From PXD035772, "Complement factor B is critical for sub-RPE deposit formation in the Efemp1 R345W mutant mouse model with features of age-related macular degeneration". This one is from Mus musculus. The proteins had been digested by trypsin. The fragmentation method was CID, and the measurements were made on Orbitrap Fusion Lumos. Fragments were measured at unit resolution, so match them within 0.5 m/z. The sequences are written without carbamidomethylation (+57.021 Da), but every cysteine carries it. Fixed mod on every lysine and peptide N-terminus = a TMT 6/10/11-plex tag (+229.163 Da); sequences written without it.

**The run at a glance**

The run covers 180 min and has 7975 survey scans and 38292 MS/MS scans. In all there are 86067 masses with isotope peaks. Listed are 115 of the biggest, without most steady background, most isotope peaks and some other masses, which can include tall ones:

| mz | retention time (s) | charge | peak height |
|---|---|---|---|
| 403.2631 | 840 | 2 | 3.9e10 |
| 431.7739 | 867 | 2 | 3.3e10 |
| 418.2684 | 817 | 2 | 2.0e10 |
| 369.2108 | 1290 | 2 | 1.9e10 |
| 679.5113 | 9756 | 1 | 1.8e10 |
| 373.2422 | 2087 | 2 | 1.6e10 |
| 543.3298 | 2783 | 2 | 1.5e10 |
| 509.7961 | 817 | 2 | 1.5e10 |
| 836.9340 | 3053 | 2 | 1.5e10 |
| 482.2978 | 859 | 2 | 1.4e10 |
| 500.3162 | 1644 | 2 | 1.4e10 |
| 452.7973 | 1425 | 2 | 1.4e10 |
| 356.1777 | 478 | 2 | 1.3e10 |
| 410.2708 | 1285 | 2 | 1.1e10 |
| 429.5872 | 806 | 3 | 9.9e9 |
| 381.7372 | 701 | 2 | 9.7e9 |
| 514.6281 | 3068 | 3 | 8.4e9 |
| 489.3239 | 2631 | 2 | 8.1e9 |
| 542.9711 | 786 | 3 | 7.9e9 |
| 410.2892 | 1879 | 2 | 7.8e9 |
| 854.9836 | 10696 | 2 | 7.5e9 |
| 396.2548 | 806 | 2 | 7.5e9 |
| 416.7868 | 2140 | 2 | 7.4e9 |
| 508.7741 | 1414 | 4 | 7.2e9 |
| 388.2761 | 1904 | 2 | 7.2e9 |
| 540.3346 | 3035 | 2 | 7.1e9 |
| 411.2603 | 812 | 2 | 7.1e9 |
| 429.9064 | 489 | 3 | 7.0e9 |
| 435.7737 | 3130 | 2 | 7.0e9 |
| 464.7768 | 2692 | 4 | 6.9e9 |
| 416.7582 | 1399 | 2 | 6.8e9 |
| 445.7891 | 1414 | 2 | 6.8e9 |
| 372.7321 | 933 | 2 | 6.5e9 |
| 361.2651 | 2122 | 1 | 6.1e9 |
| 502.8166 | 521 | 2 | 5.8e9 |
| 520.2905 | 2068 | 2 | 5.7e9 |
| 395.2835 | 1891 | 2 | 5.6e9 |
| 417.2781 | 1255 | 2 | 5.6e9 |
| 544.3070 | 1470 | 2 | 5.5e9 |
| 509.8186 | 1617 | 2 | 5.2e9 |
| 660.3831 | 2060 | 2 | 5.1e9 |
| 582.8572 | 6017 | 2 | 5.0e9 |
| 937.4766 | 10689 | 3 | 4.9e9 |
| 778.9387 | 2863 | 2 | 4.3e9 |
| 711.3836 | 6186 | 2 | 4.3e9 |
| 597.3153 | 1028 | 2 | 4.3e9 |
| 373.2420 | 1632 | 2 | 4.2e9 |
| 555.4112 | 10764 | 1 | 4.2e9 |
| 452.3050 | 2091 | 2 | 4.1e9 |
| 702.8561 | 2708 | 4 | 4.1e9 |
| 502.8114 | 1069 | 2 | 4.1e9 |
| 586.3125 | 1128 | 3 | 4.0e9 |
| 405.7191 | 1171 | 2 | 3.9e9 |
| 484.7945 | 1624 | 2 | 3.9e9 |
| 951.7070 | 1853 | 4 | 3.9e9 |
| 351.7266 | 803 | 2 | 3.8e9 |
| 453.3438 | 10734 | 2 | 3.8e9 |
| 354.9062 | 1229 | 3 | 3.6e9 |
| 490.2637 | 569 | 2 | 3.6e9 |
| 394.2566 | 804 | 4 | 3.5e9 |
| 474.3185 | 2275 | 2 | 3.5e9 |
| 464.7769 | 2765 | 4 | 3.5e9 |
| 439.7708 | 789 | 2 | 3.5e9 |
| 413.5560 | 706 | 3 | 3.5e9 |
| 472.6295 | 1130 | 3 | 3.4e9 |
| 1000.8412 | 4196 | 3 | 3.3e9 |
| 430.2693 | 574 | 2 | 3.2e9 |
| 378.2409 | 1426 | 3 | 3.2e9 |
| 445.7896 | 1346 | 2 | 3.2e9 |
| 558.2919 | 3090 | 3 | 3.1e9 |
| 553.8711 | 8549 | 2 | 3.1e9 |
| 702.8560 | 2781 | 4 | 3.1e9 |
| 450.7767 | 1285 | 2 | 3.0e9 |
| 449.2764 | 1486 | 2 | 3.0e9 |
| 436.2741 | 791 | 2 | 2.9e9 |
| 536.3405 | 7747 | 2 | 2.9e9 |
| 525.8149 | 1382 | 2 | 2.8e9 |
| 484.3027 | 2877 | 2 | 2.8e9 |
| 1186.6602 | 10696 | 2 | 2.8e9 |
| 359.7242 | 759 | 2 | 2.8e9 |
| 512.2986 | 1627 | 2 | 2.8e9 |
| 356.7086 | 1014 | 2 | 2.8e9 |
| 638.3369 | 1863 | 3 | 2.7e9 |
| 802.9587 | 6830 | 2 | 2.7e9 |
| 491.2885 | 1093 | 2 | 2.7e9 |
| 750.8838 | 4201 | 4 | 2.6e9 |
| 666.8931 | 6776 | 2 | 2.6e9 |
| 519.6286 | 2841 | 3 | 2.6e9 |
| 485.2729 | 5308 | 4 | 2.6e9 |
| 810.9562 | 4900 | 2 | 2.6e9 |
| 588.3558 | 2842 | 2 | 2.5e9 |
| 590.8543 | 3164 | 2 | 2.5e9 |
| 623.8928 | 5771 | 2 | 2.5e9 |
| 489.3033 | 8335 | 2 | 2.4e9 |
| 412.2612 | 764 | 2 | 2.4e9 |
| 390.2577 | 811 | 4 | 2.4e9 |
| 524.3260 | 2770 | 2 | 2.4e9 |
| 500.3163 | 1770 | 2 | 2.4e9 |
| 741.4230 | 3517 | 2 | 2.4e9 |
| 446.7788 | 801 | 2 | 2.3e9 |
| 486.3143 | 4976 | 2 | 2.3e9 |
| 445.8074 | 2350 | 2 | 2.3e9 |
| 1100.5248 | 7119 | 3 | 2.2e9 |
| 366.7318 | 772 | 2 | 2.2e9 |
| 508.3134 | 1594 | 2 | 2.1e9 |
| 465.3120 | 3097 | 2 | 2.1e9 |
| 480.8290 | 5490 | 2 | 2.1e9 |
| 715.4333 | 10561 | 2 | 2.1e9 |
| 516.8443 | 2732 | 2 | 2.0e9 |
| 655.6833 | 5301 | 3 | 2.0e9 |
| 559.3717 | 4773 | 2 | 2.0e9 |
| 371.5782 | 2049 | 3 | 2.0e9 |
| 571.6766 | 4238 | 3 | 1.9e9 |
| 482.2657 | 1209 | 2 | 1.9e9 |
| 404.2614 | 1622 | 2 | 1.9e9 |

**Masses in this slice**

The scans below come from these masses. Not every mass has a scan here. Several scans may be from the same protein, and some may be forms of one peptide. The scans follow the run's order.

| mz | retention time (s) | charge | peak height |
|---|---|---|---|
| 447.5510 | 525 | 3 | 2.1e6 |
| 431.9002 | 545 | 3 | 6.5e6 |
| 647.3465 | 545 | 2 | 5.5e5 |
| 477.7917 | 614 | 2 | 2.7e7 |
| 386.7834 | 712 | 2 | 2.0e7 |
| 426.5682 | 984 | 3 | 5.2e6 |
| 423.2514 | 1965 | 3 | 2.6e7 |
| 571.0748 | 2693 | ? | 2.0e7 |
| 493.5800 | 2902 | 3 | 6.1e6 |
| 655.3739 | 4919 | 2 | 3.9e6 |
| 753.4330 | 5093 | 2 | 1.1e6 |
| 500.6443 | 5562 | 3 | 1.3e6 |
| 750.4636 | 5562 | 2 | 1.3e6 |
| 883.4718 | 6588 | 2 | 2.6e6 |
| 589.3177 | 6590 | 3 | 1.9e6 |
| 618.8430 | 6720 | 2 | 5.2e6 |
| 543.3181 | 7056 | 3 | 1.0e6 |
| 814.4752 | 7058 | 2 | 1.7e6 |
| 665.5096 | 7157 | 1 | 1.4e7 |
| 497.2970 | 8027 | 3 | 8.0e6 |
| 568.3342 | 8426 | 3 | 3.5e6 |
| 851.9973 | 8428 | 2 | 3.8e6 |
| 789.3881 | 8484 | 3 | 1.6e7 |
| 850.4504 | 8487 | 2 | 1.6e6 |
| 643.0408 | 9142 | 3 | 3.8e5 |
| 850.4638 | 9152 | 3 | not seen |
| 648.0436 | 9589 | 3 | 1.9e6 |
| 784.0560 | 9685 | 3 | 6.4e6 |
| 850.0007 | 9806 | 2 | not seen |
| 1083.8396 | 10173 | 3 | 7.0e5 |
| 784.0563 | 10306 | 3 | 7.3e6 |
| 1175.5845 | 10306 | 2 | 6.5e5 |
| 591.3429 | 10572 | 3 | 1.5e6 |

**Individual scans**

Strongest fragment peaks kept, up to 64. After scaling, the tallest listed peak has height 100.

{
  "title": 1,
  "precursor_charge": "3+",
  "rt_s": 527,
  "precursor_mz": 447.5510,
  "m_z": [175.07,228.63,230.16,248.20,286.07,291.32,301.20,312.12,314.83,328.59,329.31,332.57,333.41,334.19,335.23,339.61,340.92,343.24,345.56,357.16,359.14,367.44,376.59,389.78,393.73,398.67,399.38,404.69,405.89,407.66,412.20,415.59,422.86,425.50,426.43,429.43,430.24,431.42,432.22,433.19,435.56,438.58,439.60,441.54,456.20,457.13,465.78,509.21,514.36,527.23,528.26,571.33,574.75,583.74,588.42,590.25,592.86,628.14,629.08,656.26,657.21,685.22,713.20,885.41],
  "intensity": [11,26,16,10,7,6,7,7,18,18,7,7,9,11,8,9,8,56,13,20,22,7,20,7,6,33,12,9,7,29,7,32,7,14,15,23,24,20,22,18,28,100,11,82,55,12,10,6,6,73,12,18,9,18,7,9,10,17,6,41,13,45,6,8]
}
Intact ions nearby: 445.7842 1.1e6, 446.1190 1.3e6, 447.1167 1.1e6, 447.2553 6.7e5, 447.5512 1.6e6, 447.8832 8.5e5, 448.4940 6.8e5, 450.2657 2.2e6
Labelled peaks: 175.07 y(1) | 312.12 y(2) | 571.33 y(5) | 286.07 y(5)^2 | 628.14 y(6) | 314.83 y(6)^2 | 685.22 y(7) | 343.24 y(7)^2 | 407.66 y(8)^2 | 359.14 b(1) | 527.23 b(3) | 656.26 b(4) | 713.20 b(5) | 357.16 b(5)^2 | 583.74 b(10)^2 | 398.67 y(8)-H2O^2 | 509.21 b(3)-H2O | 376.59 b(6)-H2O^2 | 574.75 b(10)-H2O^2 | 228.63 y(4)^2 or b(2)^2 | 456.20 y(4) or b(2) | 885.41 y(9) or b(7) | 441.54 parent-H2O^3 | 528.26 b(3) 13C | 629.08 y(6) 13C | 657.21 b(4) 13C
Ranked matches:
  EPAEGGDGSHR (confidence 99%)

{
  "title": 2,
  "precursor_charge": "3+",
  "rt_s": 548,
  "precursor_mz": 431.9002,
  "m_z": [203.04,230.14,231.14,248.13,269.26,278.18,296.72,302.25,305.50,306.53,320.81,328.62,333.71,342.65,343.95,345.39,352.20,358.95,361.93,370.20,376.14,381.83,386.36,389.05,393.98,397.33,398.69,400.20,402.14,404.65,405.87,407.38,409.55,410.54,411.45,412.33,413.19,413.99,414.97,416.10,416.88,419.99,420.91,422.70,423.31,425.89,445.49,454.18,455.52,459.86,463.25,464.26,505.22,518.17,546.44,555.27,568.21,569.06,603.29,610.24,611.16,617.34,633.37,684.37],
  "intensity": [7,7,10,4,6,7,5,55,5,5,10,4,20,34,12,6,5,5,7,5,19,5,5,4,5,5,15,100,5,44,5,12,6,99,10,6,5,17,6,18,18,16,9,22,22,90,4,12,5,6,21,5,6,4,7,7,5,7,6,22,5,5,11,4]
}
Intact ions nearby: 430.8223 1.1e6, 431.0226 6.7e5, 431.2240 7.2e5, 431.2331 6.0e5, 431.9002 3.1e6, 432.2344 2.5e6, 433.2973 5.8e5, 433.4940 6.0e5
Labelled peaks: 376.14 y(1) | 463.25 y(2) | 610.24 y(3) | 454.18 b(2) | 555.27 b(3) | 684.37 b(4) | 342.65 b(4)^2 | 416.10 b(5)^2 | 333.71 b(4)-H2O^2 | 407.38 b(5)-H2O^2 | 425.89 parent-H2O^3 | 464.26 y(2) 13C | 611.16 y(3) 13C
Ranked matches:
  SHTEM[+15.9949]SK (confidence 95%)

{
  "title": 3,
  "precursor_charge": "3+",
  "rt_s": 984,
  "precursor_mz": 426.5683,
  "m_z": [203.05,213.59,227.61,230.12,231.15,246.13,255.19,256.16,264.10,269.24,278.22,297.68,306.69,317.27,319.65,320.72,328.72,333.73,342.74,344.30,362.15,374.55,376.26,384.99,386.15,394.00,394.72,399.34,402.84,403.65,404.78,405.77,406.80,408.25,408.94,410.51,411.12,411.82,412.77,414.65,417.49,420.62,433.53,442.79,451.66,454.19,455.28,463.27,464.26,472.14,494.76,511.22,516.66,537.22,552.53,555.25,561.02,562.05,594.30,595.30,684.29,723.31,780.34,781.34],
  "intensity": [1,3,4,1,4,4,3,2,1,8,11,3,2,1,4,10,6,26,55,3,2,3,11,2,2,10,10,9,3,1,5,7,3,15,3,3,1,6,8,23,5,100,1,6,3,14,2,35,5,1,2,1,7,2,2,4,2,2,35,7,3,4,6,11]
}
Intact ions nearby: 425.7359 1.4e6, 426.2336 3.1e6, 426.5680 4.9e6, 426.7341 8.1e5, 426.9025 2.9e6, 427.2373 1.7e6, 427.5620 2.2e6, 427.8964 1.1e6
Compared with scan 2, the neutral mass is about 16.00 Da lighter. Shared peaks include that scan's b(2), b(3), b(4), b(4)^2, y(1) and y(2). Moved by the same mass, divided by the ion's charge: that scan's b(5)^2 to 408.25, y(3) to 594.30.
Labelled peaks: 376.26 y(1) | 463.27 y(2) | 594.30 y(3) | 723.31 y(4) | 362.15 y(4)^2 | 412.77 y(5)^2 | 454.19 b(2) | 555.25 b(3) | 278.22 b(3)^2 | 684.29 b(4) | 342.74 b(4)^2 | 408.25 b(5)^2 | 451.66 b(6)^2 | 333.73 b(4)-H2O^2 | 399.34 b(5)-H2O^2 | 420.62 parent-H2O^3 | 455.28 b(2) 13C | 464.26 y(2) 13C | 595.30 y(3) 13C
Ranked matches:
  SHTEMSK (confidence 99%)

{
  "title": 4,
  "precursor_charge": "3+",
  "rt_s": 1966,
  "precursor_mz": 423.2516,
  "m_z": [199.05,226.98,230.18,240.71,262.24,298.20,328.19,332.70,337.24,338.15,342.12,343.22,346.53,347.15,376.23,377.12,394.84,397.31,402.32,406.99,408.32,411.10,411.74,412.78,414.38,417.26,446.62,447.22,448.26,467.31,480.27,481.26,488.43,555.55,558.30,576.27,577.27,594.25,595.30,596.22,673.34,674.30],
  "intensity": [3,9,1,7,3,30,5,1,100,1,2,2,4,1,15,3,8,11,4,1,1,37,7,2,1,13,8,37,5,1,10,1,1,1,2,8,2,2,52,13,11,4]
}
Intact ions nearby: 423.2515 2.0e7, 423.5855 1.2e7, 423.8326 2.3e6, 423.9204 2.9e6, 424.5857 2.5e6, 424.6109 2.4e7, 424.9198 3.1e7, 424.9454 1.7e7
Labelled peaks: 376.23 y(1) | 447.22 y(2) | 576.27 y(3) | 673.34 y(4) | 337.24 y(4)^2 | 394.84 y(5)^2 | 343.22 b(1) | 480.27 b(2) | 240.71 b(2)^2 | 595.30 b(3) | 298.20 b(3)^2 | 346.53 b(4)^2 | 411.10 b(5)^2 | 446.62 b(6)^2 | 328.19 y(4)-H2O^2 | 402.32 b(5)-H2O^2 | 417.26 parent-H2O^3 | 377.12 y(1) 13C | 448.26 y(2) 13C | 481.26 b(2) 13C | 596.22 b(3) 13C
Ranked matches:
  IHDPEAK (confidence 99%)

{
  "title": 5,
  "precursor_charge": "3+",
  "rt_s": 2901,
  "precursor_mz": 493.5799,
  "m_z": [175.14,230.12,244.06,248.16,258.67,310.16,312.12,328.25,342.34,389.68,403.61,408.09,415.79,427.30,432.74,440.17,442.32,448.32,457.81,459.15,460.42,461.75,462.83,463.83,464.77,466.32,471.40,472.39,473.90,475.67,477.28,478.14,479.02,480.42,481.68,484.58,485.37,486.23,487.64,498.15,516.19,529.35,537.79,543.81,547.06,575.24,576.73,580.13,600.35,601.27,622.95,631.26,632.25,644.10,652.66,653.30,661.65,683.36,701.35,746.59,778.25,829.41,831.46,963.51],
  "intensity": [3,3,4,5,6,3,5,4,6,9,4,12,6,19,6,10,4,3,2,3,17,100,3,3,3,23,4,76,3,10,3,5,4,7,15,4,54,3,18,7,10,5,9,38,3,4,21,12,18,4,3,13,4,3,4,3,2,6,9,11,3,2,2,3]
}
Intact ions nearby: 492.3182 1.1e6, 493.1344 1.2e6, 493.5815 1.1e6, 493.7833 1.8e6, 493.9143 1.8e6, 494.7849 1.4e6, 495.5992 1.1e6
Labelled peaks: 175.14 y(1) | 312.12 y(2) | 459.15 y(3) | 230.12 y(3)^2 | 516.19 y(4) | 631.26 y(5) | 778.25 y(6) | 389.68 y(6)^2 | 440.17 y(7)^2 | 475.67 y(8)^2 | 472.39 b(2) | 529.35 b(3) | 600.35 b(4) | 701.35 b(5) | 963.51 b(7) | 683.36 b(5)-H2O | 487.64 parent-H2O^3 | 601.27 b(4) 13C | 632.25 y(5) 13C
Ranked matches:
  ELGATM[+15.9949]DGFHR (confidence 99%)

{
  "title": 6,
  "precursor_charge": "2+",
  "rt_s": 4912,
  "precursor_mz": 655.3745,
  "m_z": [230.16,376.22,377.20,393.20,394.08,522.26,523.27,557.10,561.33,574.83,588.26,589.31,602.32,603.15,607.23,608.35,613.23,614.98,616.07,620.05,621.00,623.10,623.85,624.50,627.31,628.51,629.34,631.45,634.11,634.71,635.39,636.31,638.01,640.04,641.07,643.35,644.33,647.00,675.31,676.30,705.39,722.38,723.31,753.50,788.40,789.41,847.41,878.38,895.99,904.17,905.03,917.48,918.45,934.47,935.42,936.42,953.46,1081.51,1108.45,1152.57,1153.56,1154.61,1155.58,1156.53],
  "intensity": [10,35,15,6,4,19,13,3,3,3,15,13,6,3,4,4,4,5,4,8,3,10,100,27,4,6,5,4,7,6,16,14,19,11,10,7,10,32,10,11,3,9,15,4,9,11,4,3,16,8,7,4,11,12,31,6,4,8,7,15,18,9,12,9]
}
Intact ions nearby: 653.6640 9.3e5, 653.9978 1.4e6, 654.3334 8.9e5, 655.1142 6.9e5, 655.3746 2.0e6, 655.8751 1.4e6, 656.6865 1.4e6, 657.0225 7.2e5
Labelled peaks: 376.22 y(1) | 588.26 y(3) | 675.31 y(4) | 788.40 y(5) | 917.48 y(6) | 393.20 b(1) | 522.26 b(2) | 635.39 b(3) | 722.38 b(4) | 934.47 b(6)
Ranked matches:
  YEISPDK (confidence 98%)

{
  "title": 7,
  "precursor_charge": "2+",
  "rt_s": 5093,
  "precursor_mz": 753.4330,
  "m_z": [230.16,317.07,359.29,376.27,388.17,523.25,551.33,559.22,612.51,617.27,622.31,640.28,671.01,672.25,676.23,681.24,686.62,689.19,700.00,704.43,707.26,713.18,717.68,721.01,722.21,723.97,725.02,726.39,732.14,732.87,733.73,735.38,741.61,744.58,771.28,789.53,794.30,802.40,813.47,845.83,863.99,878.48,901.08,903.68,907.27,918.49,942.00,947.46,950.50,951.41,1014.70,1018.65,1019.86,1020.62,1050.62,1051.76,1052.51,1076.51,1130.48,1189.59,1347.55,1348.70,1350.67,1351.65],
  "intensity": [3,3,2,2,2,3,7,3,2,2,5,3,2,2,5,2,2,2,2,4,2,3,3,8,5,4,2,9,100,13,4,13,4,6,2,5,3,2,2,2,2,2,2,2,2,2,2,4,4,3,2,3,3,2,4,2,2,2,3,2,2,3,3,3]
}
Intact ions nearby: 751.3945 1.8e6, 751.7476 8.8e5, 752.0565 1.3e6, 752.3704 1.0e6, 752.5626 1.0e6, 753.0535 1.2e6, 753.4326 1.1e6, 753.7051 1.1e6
Labelled peaks: 376.27 y(1) | 704.43 y(4) | 947.46 y(6) | 1076.51 y(7) | 1189.59 y(8) | 317.07 b(1) | 559.22 b(3) | 802.40 b(5) | 1130.48 b(8) | 744.58 parent-H2O^2
Ranked matches:
  SLENETLNK (confidence 75%)

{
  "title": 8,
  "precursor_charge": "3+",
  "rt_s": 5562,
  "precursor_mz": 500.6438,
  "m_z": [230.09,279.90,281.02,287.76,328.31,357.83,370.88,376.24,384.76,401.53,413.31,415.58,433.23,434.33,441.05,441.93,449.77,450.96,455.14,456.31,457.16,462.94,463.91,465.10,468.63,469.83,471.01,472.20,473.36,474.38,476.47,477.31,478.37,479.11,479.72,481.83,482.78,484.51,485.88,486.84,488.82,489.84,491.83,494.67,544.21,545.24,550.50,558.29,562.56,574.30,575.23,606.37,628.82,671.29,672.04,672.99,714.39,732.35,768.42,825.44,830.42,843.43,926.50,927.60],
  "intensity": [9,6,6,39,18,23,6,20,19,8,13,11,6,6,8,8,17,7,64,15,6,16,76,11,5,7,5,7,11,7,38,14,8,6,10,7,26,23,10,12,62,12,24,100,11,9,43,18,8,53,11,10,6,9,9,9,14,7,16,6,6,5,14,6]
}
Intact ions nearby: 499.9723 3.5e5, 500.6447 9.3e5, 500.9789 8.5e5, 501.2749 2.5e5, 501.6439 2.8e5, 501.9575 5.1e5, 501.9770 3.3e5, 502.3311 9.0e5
Labelled peaks: 376.24 y(1) | 477.31 y(2) | 574.30 y(3) | 287.76 y(3)^2 | 732.35 y(5) | 558.29 b(3) | 768.42 b(5) | 384.76 b(5)^2 | 825.44 b(6) | 413.31 b(6)^2 | 926.50 b(7) | 463.91 b(7)^2 | 714.39 y(5)-H2O | 357.83 y(5)-H2O^2 | 494.67 parent-H2O^3 | 575.23 y(3) 13C | 927.60 b(7) 13C
Ranked matches:
  VTQPLGTPTK (confidence 99%)

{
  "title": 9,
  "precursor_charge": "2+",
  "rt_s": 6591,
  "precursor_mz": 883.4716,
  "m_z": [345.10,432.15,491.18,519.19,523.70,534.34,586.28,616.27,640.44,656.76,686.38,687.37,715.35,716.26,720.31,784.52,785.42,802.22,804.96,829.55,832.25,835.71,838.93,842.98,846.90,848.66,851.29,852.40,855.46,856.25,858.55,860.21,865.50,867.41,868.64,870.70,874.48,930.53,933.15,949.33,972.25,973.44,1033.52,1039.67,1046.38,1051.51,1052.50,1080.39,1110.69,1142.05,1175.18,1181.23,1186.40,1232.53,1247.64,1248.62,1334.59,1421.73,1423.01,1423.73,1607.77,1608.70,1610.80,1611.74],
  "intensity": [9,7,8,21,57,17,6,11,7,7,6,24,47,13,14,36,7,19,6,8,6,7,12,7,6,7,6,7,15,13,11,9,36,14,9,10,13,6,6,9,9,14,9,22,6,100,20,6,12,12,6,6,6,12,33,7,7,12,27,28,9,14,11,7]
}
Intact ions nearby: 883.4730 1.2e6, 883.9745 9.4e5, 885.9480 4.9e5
Labelled peaks: 534.34 y(3) | 720.31 y(5) | 867.41 y(6) | 1051.51 y(8) | 1247.64 y(10) | 1334.59 y(11) | 1421.73 y(12) | 345.10 b(1) | 432.15 b(2) | 519.19 b(3) | 616.27 b(4) | 715.35 b(5) | 1046.38 b(8) | 1232.53 b(10) | 1033.52 y(8)-H2O | 491.18 a(3) | 687.37 a(5) | 874.48 parent-H2O^2 | 716.26 b(5) 13C | 1052.50 y(8) 13C | 1248.62 y(10) 13C
Ranked matches:
  DSSPVPSFGEGTK (confidence 99%)

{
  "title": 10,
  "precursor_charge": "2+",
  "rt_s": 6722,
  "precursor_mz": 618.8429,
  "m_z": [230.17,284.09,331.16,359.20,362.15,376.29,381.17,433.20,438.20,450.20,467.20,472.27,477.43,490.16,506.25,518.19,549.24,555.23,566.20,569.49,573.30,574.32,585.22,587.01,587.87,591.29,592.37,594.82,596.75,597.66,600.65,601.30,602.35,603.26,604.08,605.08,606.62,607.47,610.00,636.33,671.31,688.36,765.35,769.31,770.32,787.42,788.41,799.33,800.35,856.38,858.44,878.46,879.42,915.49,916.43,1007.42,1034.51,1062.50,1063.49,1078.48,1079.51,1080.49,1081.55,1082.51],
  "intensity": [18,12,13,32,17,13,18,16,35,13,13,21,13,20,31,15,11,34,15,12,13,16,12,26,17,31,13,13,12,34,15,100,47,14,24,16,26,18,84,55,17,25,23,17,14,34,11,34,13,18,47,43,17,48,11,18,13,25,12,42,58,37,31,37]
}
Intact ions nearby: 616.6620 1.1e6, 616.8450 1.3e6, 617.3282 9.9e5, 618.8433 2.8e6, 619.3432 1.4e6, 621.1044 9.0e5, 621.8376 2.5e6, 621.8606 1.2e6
Labelled peaks: 450.20 y(4) | 549.24 y(5) | 636.33 y(6) | 765.35 y(7) | 878.46 y(8) | 359.20 b(1) | 472.27 b(2) | 601.30 b(3) | 688.36 b(4) | 787.42 b(5) | 858.44 b(6) | 915.49 b(7) | 1062.50 b(8) | 362.15 y(3)-NH3 | 433.20 y(4)-NH3 | 331.16 a(1) | 573.30 a(3) | 1034.51 a(8) | 610.00 parent-H2O^2 | 602.35 b(3) 13C | 788.41 b(5) 13C | 879.42 y(8) 13C | 916.43 b(7) 13C | 1063.49 b(8) 13C
Ranked matches:
  ELESVAGFR (confidence 99%)

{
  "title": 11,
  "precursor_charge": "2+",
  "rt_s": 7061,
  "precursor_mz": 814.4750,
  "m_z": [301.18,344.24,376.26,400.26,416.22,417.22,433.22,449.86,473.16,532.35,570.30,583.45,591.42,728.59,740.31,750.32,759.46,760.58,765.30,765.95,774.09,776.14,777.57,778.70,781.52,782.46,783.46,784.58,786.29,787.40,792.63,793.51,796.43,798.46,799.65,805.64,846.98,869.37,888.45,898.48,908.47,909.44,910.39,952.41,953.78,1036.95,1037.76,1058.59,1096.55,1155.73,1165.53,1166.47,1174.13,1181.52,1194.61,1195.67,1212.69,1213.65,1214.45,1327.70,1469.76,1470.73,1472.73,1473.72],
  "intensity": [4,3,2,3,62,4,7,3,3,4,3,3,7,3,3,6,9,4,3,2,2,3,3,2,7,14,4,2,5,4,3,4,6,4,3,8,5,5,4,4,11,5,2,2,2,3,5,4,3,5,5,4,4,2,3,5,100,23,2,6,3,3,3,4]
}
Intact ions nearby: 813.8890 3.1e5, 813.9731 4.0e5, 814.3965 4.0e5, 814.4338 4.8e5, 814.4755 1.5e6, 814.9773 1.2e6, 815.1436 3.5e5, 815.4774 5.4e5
Labelled peaks: 376.26 y(1) | 433.22 y(2) | 532.35 y(3) | 759.46 y(6) | 888.45 y(7) | 1058.59 y(9) | 1155.73 y(10) | 1212.69 y(11) | 416.22 b(1) | 473.16 b(2) | 570.30 b(3) | 740.31 b(5) | 869.37 b(6) | 1096.55 b(9) | 1194.61 y(11)-H2O | 908.47 b(7)-H2O | 898.48 a(7) | 805.64 parent-H2O^2 | 417.22 b(1) 13C | 760.58 y(6) 13C | 909.44 b(7)-H2O 13C | 1213.65 y(11) 13C
Ranked matches:
  WGPGLEGGIVGK (confidence 90%)

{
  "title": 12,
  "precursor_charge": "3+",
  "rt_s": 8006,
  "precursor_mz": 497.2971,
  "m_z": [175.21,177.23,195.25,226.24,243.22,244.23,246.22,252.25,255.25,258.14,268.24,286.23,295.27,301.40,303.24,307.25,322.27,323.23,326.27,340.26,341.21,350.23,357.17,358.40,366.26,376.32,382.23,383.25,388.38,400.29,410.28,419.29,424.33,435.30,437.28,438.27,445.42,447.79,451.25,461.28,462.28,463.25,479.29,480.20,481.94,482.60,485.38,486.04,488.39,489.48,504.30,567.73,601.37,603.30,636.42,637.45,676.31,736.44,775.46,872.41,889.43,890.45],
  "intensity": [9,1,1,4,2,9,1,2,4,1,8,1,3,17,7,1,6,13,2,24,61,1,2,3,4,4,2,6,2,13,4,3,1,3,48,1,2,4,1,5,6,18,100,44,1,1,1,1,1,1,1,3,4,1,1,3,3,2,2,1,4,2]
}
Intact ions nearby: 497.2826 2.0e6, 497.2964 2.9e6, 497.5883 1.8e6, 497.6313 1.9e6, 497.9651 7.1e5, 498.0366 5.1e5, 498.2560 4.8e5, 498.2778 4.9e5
Labelled peaks: 376.32 y(1) | 601.37 y(3) | 301.40 y(3)^2 | 400.29 b(2) | 676.31 b(4) | 388.38 b(5)^2 | 889.43 b(6) | 463.25 y(6)-H2O^2 | 890.45 b(6) 13C
Ranked matches:
  GLFEVNPQK (confidence 70%)

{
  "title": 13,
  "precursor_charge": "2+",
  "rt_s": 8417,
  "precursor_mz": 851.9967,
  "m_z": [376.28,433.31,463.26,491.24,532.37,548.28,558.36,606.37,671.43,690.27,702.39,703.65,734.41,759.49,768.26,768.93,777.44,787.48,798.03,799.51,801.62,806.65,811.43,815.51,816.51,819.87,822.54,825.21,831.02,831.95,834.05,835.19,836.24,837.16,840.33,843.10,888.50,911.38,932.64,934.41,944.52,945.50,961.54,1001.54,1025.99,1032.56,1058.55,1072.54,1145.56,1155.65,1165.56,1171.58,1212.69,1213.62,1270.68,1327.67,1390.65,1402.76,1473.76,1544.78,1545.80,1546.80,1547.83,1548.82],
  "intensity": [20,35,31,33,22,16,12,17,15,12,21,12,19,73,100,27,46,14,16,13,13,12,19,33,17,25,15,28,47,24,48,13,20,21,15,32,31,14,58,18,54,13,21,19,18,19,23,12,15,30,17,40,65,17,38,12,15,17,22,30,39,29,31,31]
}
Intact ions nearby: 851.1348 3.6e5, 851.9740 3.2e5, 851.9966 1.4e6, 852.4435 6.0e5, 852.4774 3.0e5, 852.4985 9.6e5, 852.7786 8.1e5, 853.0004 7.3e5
Compared with scan 11, the neutral mass is about 75.04 Da heavier. Shared peaks include scan 11's y(1), y(2), y(3), y(6), y(7), y(10) and y(11). Shifted by that mass: that scan's b(1) to 491.24 (b(2) here), b(2) to 548.28 (b(3) here), b(5) to 815.51 (b(6) here), b(6) to 944.52 (b(7) here), b(9) to 1171.58 (b(10) here).
Labelled peaks: 376.28 y(1) | 433.31 y(2) | 532.37 y(3) | 759.49 y(6) | 888.50 y(7) | 1155.65 y(10) | 1212.69 y(11) | 1402.76 y(12) | 491.24 b(2) | 548.28 b(3) | 815.51 b(6) | 944.52 b(7) | 1171.58 b(10) | 1270.68 b(11) | 1327.67 b(12) | 463.26 a(2) | 787.48 a(6) | 702.39 b(5) or y(5) | 1001.54 b(8) or y(8) | 1058.55 b(9) or y(9) | 843.10 parent-H2O^2 | 816.51 b(6) 13C | 945.50 b(7) 13C | 1213.62 y(11) 13C
Ranked matches:
  AW[+3.9949]GPGLEGGIVGK (confidence 90%)

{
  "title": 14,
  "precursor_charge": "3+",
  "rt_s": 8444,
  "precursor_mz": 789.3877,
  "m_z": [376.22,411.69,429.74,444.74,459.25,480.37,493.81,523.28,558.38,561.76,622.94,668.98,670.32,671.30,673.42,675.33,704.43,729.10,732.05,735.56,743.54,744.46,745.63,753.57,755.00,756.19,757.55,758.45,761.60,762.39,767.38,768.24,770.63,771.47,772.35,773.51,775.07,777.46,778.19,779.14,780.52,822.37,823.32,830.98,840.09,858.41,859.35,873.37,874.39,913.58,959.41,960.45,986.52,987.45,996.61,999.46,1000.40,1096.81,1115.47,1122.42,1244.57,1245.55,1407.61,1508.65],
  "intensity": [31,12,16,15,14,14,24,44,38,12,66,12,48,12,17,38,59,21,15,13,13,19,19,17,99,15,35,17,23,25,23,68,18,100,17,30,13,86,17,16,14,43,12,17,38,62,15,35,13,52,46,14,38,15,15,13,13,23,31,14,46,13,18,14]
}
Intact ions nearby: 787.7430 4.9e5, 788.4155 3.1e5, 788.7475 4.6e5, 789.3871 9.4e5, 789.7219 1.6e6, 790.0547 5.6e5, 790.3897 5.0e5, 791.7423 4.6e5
Labelled peaks: 376.22 y(1) | 523.28 y(2) | 670.32 y(3) | 771.47 y(4) | 858.41 y(5) | 429.74 y(5)^2 | 959.41 y(6) | 480.37 y(6)^2 | 1122.42 y(7) | 561.76 y(7)^2 | 673.42 b(4) | 744.46 b(5) | 873.37 b(6) | 986.52 b(7) | 1115.47 b(8) | 558.38 b(8)^2 | 1244.57 b(9) | 622.94 b(9)^2 | 1407.61 b(10) | 704.43 b(10)^2 | 1508.65 b(11) | 755.00 b(11)^2 | 840.09 b(13)-H2O^2 | 913.58 b(14)-H2O^2 | 671.30 y(3) 13C | 772.35 y(4) 13C | 859.35 y(5) 13C | 874.39 b(6) 13C | 960.45 y(6) 13C | 987.45 b(7) 13C | 1245.55 b(9) 13C
Ranked matches:
  NISEAELEEYTSTM[+15.9949]M[+15.9949]K (confidence 99%)

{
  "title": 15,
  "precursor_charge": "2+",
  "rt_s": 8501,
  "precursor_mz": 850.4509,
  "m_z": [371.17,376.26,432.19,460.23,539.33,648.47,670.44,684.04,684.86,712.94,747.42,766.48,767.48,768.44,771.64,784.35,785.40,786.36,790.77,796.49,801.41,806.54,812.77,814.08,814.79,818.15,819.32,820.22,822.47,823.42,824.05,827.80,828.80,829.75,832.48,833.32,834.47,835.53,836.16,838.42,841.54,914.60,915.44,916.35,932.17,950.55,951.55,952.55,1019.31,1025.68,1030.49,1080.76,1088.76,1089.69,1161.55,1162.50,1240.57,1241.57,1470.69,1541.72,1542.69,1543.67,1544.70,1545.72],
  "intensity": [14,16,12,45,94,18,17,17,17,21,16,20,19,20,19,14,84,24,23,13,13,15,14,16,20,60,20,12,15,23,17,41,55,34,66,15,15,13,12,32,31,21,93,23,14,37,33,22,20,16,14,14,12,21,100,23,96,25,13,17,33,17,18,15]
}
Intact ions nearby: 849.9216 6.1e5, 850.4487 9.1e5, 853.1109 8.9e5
Labelled peaks: 376.26 y(1) | 539.33 y(2) | 768.44 y(4) | 915.44 y(5) | 1030.49 y(6) | 1240.57 y(8) | 460.23 b(2) | 670.44 b(4) | 785.40 b(5) | 1161.55 b(8) | 432.19 a(2) | 841.54 parent-H2O^2 | 786.36 b(5) 13C | 916.35 y(5) 13C | 1162.50 b(8) 13C | 1241.57 y(8) 13C
Ranked matches:
  TEPLDFNDYK (confidence 99%)

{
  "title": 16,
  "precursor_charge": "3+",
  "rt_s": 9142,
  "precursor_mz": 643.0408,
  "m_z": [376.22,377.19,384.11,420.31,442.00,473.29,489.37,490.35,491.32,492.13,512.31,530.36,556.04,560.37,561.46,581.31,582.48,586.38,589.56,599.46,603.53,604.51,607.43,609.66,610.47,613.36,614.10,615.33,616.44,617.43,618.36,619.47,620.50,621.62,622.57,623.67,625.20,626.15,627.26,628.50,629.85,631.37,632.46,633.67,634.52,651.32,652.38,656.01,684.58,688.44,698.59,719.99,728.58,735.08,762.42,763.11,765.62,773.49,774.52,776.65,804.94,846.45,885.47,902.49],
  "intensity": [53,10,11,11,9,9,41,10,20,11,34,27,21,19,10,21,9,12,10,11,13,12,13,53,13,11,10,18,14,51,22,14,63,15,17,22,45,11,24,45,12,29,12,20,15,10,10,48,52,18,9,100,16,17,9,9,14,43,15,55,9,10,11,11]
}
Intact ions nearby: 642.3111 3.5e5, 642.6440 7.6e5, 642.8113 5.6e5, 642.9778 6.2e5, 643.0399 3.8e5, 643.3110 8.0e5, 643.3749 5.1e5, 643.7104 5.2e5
Labelled peaks: 376.22 y(1) | 489.37 y(2) | 560.37 y(3) | 617.43 y(4) | 688.44 y(5) | 625.20 y(10)^2 | 581.31 b(3) | 491.32 b(7)^2 | 556.04 b(8)^2 | 620.50 b(9)^2 | 656.01 b(10)^2 | 684.58 b(11)^2 | 719.99 b(12)^2 | 776.65 b(13)^2 | 377.19 y(1) 13C | 490.35 y(2) 13C | 582.48 b(3) 13C | 618.36 y(4) 13C
Ranked matches:
  THLPGFVEQ[+0.9840]AGALK (confidence 95%)

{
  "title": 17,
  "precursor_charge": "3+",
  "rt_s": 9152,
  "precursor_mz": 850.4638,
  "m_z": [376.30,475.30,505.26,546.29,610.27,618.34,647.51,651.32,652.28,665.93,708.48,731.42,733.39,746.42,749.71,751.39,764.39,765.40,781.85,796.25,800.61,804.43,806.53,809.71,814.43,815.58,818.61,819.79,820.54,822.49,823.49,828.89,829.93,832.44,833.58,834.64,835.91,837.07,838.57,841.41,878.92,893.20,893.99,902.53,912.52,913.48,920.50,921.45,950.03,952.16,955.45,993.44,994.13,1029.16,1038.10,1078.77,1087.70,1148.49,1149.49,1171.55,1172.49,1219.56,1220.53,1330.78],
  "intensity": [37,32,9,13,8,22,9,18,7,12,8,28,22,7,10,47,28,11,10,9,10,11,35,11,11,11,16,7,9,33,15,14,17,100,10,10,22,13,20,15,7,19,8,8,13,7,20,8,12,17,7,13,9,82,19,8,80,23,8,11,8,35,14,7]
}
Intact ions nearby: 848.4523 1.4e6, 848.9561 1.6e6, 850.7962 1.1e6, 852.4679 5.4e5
Labelled peaks: 376.30 y(1) | 475.30 y(2) | 546.29 y(3) | 647.51 y(4) | 920.50 y(7) | 1330.78 y(11) | 665.93 y(11)^2 | 751.39 y(13)^2 | 1148.49 b(10) | 1219.56 b(11) | 610.27 b(11)^2 | 708.48 b(13)^2 | 952.16 b(18)^2 | 1038.10 b(20)^2 | 1087.70 b(21)^2 | 731.42 y(5)-NH3 | 902.53 y(7)-H2O | 993.44 b(19)-H2O^2 | 1029.16 b(20)-H2O^2 | 1078.77 b(21)-H2O^2 | 806.53 b(15)-H2O^2 or b(6) | 921.45 y(7) 13C | 1149.49 b(10) 13C | 1220.53 b(11) 13C
Ranked matches:
  SSSLDSGADVAPVTLGDTTAVK (confidence 90%)

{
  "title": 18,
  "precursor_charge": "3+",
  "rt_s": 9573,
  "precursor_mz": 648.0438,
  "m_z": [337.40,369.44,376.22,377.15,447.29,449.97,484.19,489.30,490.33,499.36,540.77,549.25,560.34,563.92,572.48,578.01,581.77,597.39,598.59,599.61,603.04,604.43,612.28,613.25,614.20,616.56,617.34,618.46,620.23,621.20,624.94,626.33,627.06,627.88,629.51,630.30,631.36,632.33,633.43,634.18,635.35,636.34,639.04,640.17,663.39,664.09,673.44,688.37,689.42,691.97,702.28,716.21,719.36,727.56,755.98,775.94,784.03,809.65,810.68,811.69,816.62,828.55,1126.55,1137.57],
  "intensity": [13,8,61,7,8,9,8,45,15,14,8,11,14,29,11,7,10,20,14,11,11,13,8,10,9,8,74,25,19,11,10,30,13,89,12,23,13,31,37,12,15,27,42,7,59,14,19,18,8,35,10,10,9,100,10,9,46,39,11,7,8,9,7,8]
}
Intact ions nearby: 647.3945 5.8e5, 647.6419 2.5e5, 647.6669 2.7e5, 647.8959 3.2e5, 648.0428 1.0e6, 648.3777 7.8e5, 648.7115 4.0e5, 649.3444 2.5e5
Labelled peaks: 376.22 y(1) | 489.30 y(2) | 560.34 y(3) | 617.34 y(4) | 688.37 y(5) | 816.62 y(6) | 624.94 y(10)^2 | 449.97 b(6)^2 | 499.36 b(7)^2 | 1126.55 b(8) | 563.92 b(8)^2 | 627.88 b(9)^2 | 663.39 b(10)^2 | 691.97 b(11)^2 | 727.56 b(12)^2 | 784.03 b(13)^2 | 377.15 y(1) 13C | 490.33 y(2) 13C | 618.46 y(4) 13C | 689.42 y(5) 13C
Ranked matches:
  THLP[+15.9949]GFVEQAGALK (confidence 35%)
  TH[+15.9949]LPGFVEQAGALK (confidence 35%)
Localization is not certain.

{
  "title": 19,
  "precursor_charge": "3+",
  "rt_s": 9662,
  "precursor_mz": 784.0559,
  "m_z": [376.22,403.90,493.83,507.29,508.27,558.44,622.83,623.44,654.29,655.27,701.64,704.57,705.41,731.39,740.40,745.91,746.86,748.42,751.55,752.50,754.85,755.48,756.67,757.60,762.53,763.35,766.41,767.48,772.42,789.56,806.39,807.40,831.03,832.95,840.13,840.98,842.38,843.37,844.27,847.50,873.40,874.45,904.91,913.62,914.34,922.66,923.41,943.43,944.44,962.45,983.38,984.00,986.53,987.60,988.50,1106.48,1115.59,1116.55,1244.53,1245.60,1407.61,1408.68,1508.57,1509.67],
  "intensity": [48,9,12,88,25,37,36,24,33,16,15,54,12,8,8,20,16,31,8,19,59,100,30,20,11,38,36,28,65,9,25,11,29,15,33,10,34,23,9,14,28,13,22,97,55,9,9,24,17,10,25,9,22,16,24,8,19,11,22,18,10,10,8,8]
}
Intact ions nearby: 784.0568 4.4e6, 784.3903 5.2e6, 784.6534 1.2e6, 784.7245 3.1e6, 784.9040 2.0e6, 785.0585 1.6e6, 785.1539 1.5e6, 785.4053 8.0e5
Compared with scan 14, the neutral mass is about 16.00 Da lighter. Recurring here: that scan's b(8)^2, b(9), b(9)^2, b(10), b(10)^2, b(11), b(11)^2 and y(1). Shifted by that mass: that scan's y(2) to 507.29, y(3) to 654.29, y(4) to 755.48, y(5) to 842.38, y(6) to 943.43.
Labelled peaks: 376.22 y(1) | 507.29 y(2) | 654.29 y(3) | 755.48 y(4) | 842.38 y(5) | 943.43 y(6) | 1106.48 y(7) | 873.40 b(6) | 986.53 b(7) | 1115.59 b(8) | 558.44 b(8)^2 | 1244.53 b(9) | 622.83 b(9)^2 | 1407.61 b(10) | 704.57 b(10)^2 | 1508.57 b(11) | 754.85 b(11)^2 | 922.66 b(14)^2 | 745.91 b(11)-H2O^2 | 789.56 b(12)-H2O^2 | 913.62 b(14)-H2O^2 | 508.27 y(2) 13C | 756.67 y(4) 13C | 843.37 y(5) 13C | 874.45 b(6) 13C | 944.44 y(6) 13C | 987.60 b(7) 13C | 1116.55 b(8) 13C | 1245.60 b(9) 13C | 1408.68 b(10) 13C | 1509.67 b(11) 13C
Ranked matches:
  NISEAELEEYTSTM[+15.9949]MK (confidence 85%)
  NISEAELEEYTSTMM[+15.9949]K (confidence 10%)
Localization is not certain.

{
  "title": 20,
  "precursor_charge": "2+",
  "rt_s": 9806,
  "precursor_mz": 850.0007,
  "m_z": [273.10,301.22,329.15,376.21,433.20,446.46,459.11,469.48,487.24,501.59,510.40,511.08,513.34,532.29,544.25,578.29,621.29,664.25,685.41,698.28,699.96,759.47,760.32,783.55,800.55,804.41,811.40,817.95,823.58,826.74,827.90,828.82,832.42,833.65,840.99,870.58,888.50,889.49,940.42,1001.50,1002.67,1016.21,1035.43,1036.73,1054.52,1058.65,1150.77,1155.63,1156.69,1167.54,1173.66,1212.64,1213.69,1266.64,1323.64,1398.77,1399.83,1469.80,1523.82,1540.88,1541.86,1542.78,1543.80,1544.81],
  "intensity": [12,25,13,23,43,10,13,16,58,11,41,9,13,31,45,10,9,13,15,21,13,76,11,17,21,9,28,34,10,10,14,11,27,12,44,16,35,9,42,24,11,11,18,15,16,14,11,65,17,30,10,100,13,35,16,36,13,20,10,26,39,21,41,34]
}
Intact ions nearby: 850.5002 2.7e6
Relative to scan 13, the neutral mass is about 3.99 Da lighter. The peaks in common include that scan's y(1), y(2), y(3), y(6), y(7), y(10) and y(11). Moved by the same mass: that scan's b(2) to 487.24, b(3) to 544.25, b(6) to 811.40, b(7) to 940.42, b(10) to 1167.54.
Labelled peaks: 376.21 y(1) | 433.20 y(2) | 532.29 y(3) | 759.47 y(6) | 888.50 y(7) | 1001.50 y(8) | 1058.65 y(9) | 1155.63 y(10) | 578.29 y(10)^2 | 1212.64 y(11) | 1398.77 y(12) | 699.96 y(12)^2 | 301.22 b(1) | 487.24 b(2) | 544.25 b(3) | 698.28 b(5) | 811.40 b(6) | 940.42 b(7) | 1054.52 b(9) | 1167.54 b(10) | 1266.64 b(11) | 1323.64 b(12) | 685.41 y(5)-NH3 | 273.10 a(1) | 459.11 a(2) | 840.99 parent-H2O^2 | 760.32 y(6) 13C | 889.49 y(7) 13C | 1002.67 y(8) 13C | 1156.69 y(10) 13C | 1213.69 y(11) 13C | 1399.83 y(12) 13C
Ranked matches:
  AWGPGLEGGIVGK (confidence 99%)

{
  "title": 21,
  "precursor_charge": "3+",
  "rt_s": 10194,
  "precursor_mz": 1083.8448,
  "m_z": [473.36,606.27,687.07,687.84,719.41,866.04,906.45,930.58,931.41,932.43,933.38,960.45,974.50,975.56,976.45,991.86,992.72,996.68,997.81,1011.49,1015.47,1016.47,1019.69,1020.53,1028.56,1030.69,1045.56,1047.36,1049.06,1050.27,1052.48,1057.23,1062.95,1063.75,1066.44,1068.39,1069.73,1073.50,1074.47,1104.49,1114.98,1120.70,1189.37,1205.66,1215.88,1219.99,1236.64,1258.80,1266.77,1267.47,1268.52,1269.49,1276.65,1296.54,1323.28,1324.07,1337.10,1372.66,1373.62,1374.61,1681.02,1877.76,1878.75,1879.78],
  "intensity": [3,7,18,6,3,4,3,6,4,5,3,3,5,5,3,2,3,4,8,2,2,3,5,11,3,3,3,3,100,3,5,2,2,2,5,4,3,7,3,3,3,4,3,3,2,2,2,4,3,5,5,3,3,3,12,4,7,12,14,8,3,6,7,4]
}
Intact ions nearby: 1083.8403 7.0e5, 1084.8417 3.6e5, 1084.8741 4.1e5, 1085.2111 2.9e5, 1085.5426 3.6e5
Labelled peaks: 606.27 y(6) | 719.41 y(7) | 1372.66 y(13) | 687.07 y(13)^2 | 991.86 y(19)^2 | 932.43 b(7) | 1047.36 b(8) | 1104.49 b(9) | 1267.47 b(10) | 1877.76 b(16) | 933.38 b(7) 13C | 1268.52 b(10) 13C
Ranked matches:
  FPSGNTVDGYSSSDSFPSDPEQIGSSVTR (confidence 90%)

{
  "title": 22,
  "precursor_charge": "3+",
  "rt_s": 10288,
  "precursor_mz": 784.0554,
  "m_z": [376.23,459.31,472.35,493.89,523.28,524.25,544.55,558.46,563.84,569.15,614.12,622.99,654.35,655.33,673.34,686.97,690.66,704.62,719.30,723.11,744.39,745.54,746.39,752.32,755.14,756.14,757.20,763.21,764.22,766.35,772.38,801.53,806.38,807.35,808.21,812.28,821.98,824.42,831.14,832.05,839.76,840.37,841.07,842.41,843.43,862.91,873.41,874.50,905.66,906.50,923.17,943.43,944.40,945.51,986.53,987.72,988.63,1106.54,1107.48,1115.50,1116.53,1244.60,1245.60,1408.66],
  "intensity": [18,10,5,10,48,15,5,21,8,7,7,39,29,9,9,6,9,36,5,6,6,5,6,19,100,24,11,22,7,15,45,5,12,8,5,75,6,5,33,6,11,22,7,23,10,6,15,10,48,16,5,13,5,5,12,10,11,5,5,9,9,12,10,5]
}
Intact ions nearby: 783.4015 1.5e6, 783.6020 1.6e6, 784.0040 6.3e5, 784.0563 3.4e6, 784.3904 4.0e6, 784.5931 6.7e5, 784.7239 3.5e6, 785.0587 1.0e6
Same precursor as scan 19, but 10 min later. A modification may sit on another residue here, which would move the fragments between the two sites. The peaks in common include that scan's b(9)^2, b(10)^2, b(11)^2, y(1), y(3), y(5), y(6) and y(7).
Labelled peaks: 376.23 y(1) | 523.28 y(2) | 654.35 y(3) | 842.41 y(5) | 943.43 y(6) | 472.35 y(6)^2 | 1106.54 y(7) | 673.34 b(4) | 744.39 b(5) | 873.41 b(6) | 986.53 b(7) | 493.89 b(7)^2 | 1115.50 b(8) | 558.46 b(8)^2 | 1244.60 b(9) | 622.99 b(9)^2 | 704.62 b(10)^2 | 755.14 b(11)^2 | 824.42 y(5)-H2O | 905.66 b(14)-H2O^2 | 839.76 y(12)^2 or b(13)-H2O^2 | 524.25 y(2) 13C | 843.43 y(5) 13C | 874.50 b(6) 13C | 944.40 y(6) 13C | 1245.60 b(9) 13C
Ranked matches:
  NISEAELEEYTSTMM[+15.9949]K (confidence 98%)

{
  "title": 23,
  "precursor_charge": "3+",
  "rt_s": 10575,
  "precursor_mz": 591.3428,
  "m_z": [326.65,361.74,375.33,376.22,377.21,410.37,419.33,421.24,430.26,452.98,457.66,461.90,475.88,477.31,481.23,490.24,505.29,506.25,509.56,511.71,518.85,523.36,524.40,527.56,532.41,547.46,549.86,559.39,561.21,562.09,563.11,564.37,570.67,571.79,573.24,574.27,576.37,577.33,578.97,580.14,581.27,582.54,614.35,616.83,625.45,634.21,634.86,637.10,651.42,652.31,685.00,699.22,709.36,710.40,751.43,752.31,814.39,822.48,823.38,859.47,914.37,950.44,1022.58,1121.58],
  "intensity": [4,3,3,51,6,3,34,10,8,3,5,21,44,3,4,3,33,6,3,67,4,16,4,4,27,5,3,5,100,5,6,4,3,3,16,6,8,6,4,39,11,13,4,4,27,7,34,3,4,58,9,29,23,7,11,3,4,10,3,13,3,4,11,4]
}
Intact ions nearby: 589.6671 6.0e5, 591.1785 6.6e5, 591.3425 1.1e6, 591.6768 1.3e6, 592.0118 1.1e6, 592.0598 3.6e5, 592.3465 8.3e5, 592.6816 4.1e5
Labelled peaks: 376.22 y(1) | 523.36 y(2) | 580.14 y(3) | 709.36 y(4) | 822.48 y(5) | 481.23 b(2) | 361.74 b(4)^2 | 419.33 b(5)^2 | 950.44 b(6) | 475.88 b(6)^2 | 532.41 b(7)^2 | 625.45 b(9)^2 | 699.22 b(10)^2 | 505.29 y(2)-H2O | 576.37 b(3)-H2O | 377.21 y(1) 13C | 524.40 y(2) 13C | 581.27 y(3) 13C | 710.40 y(4) 13C | 823.38 y(5) 13C
Ranked matches:
  NHLQDILEGFK (confidence 99%)

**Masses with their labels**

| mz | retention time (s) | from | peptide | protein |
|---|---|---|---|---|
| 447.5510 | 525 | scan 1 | EPAEGGDGSHR | Vat1l |
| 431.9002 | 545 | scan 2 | SHTEM[+15.9949]SK | Rock1 |
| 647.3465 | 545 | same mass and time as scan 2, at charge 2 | SHTEM[+15.9949]SK | Rock1 |
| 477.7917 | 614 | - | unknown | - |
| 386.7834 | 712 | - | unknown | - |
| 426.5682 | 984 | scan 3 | SHTEMSK | Rock1 |
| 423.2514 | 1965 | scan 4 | IHDPEAK | Dpp6 |
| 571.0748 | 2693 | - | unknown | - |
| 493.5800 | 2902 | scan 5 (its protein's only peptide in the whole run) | ELGATM[+15.9949]DGFHR | Washc5 (rests on one peptide) |
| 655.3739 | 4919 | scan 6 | YEISPDK | Dpp6 |
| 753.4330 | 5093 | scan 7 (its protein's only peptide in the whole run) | SLENETLNK (uncertain) | Eif4b, if the peptide is right (rests on one peptide) |
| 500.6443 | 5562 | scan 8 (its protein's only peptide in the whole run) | VTQPLGTPTK | Nos1 (rests on one peptide) |
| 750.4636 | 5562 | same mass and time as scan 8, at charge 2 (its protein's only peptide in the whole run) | VTQPLGTPTK | Nos1 (rests on one peptide) |
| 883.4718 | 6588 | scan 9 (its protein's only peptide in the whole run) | DSSPVPSFGEGTK | Fam98c (rests on one peptide) |
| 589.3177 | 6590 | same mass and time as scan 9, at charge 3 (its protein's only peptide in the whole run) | DSSPVPSFGEGTK | Fam98c (rests on one peptide) |
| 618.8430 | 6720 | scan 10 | ELESVAGFR | Mtmr3 |
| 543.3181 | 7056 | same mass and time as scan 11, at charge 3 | WGPGLEGGIVGK | Flna |
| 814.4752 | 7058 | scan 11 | WGPGLEGGIVGK | Flna |
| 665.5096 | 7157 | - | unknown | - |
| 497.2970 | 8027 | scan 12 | GLFEVNPQK (uncertain) | Apmap, if the peptide is right |
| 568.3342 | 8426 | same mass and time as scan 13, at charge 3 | AW[+3.9949]GPGLEGGIVGK | Flna |
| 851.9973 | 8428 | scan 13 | AW[+3.9949]GPGLEGGIVGK | Flna |
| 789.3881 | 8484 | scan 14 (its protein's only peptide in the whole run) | NISEAELEEYTSTM[+15.9949]M[+15.9949]K | Scgn (rests on one peptide) |
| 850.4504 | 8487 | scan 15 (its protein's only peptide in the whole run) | TEPLDFNDYK | Zeb2 (rests on one peptide) |
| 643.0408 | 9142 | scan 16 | THLPGFVEQ[+0.9840]AGALK | Prdx5 |
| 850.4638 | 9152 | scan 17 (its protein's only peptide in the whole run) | SSSLDSGADVAPVTLGDTTAVK | Kmt2a (rests on one peptide) |
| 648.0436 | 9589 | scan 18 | THLP[+15.9949]GFVEQAGALK (only a guess) | Prdx5, if the peptide is right |
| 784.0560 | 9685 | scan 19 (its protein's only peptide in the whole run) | NISEAELEEYTSTM[+15.9949]MK (site uncertain) | Scgn (rests on one peptide) |
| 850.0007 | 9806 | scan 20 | AWGPGLEGGIVGK | Flna |
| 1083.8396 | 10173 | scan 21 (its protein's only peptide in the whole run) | FPSGNTVDGYSSSDSFPSDPEQIGSSVTR | Reps1 (rests on one peptide) |
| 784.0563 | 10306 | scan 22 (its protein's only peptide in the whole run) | NISEAELEEYTSTMM[+15.9949]K | Scgn (rests on one peptide) |
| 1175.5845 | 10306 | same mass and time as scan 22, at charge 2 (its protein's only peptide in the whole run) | NISEAELEEYTSTMM[+15.9949]K | Scgn (rests on one peptide) |
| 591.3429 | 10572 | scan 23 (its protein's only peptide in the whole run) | NHLQDILEGFK | Krt84 (or a close relative) (rests on one peptide) |

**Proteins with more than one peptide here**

- Scans 4 and 6: 2 peptides of A-type potassium channel modulatory protein DPP6 (Dpp6, Q9Z218). These scans cover residues 82-88 and 131-137 of its 804 residues.
- Scans 11, 13 and 20: 2 peptides of Filamin-A (Flna, Q8BTM8). These scans cover residues 581-593 of its 2647 residues.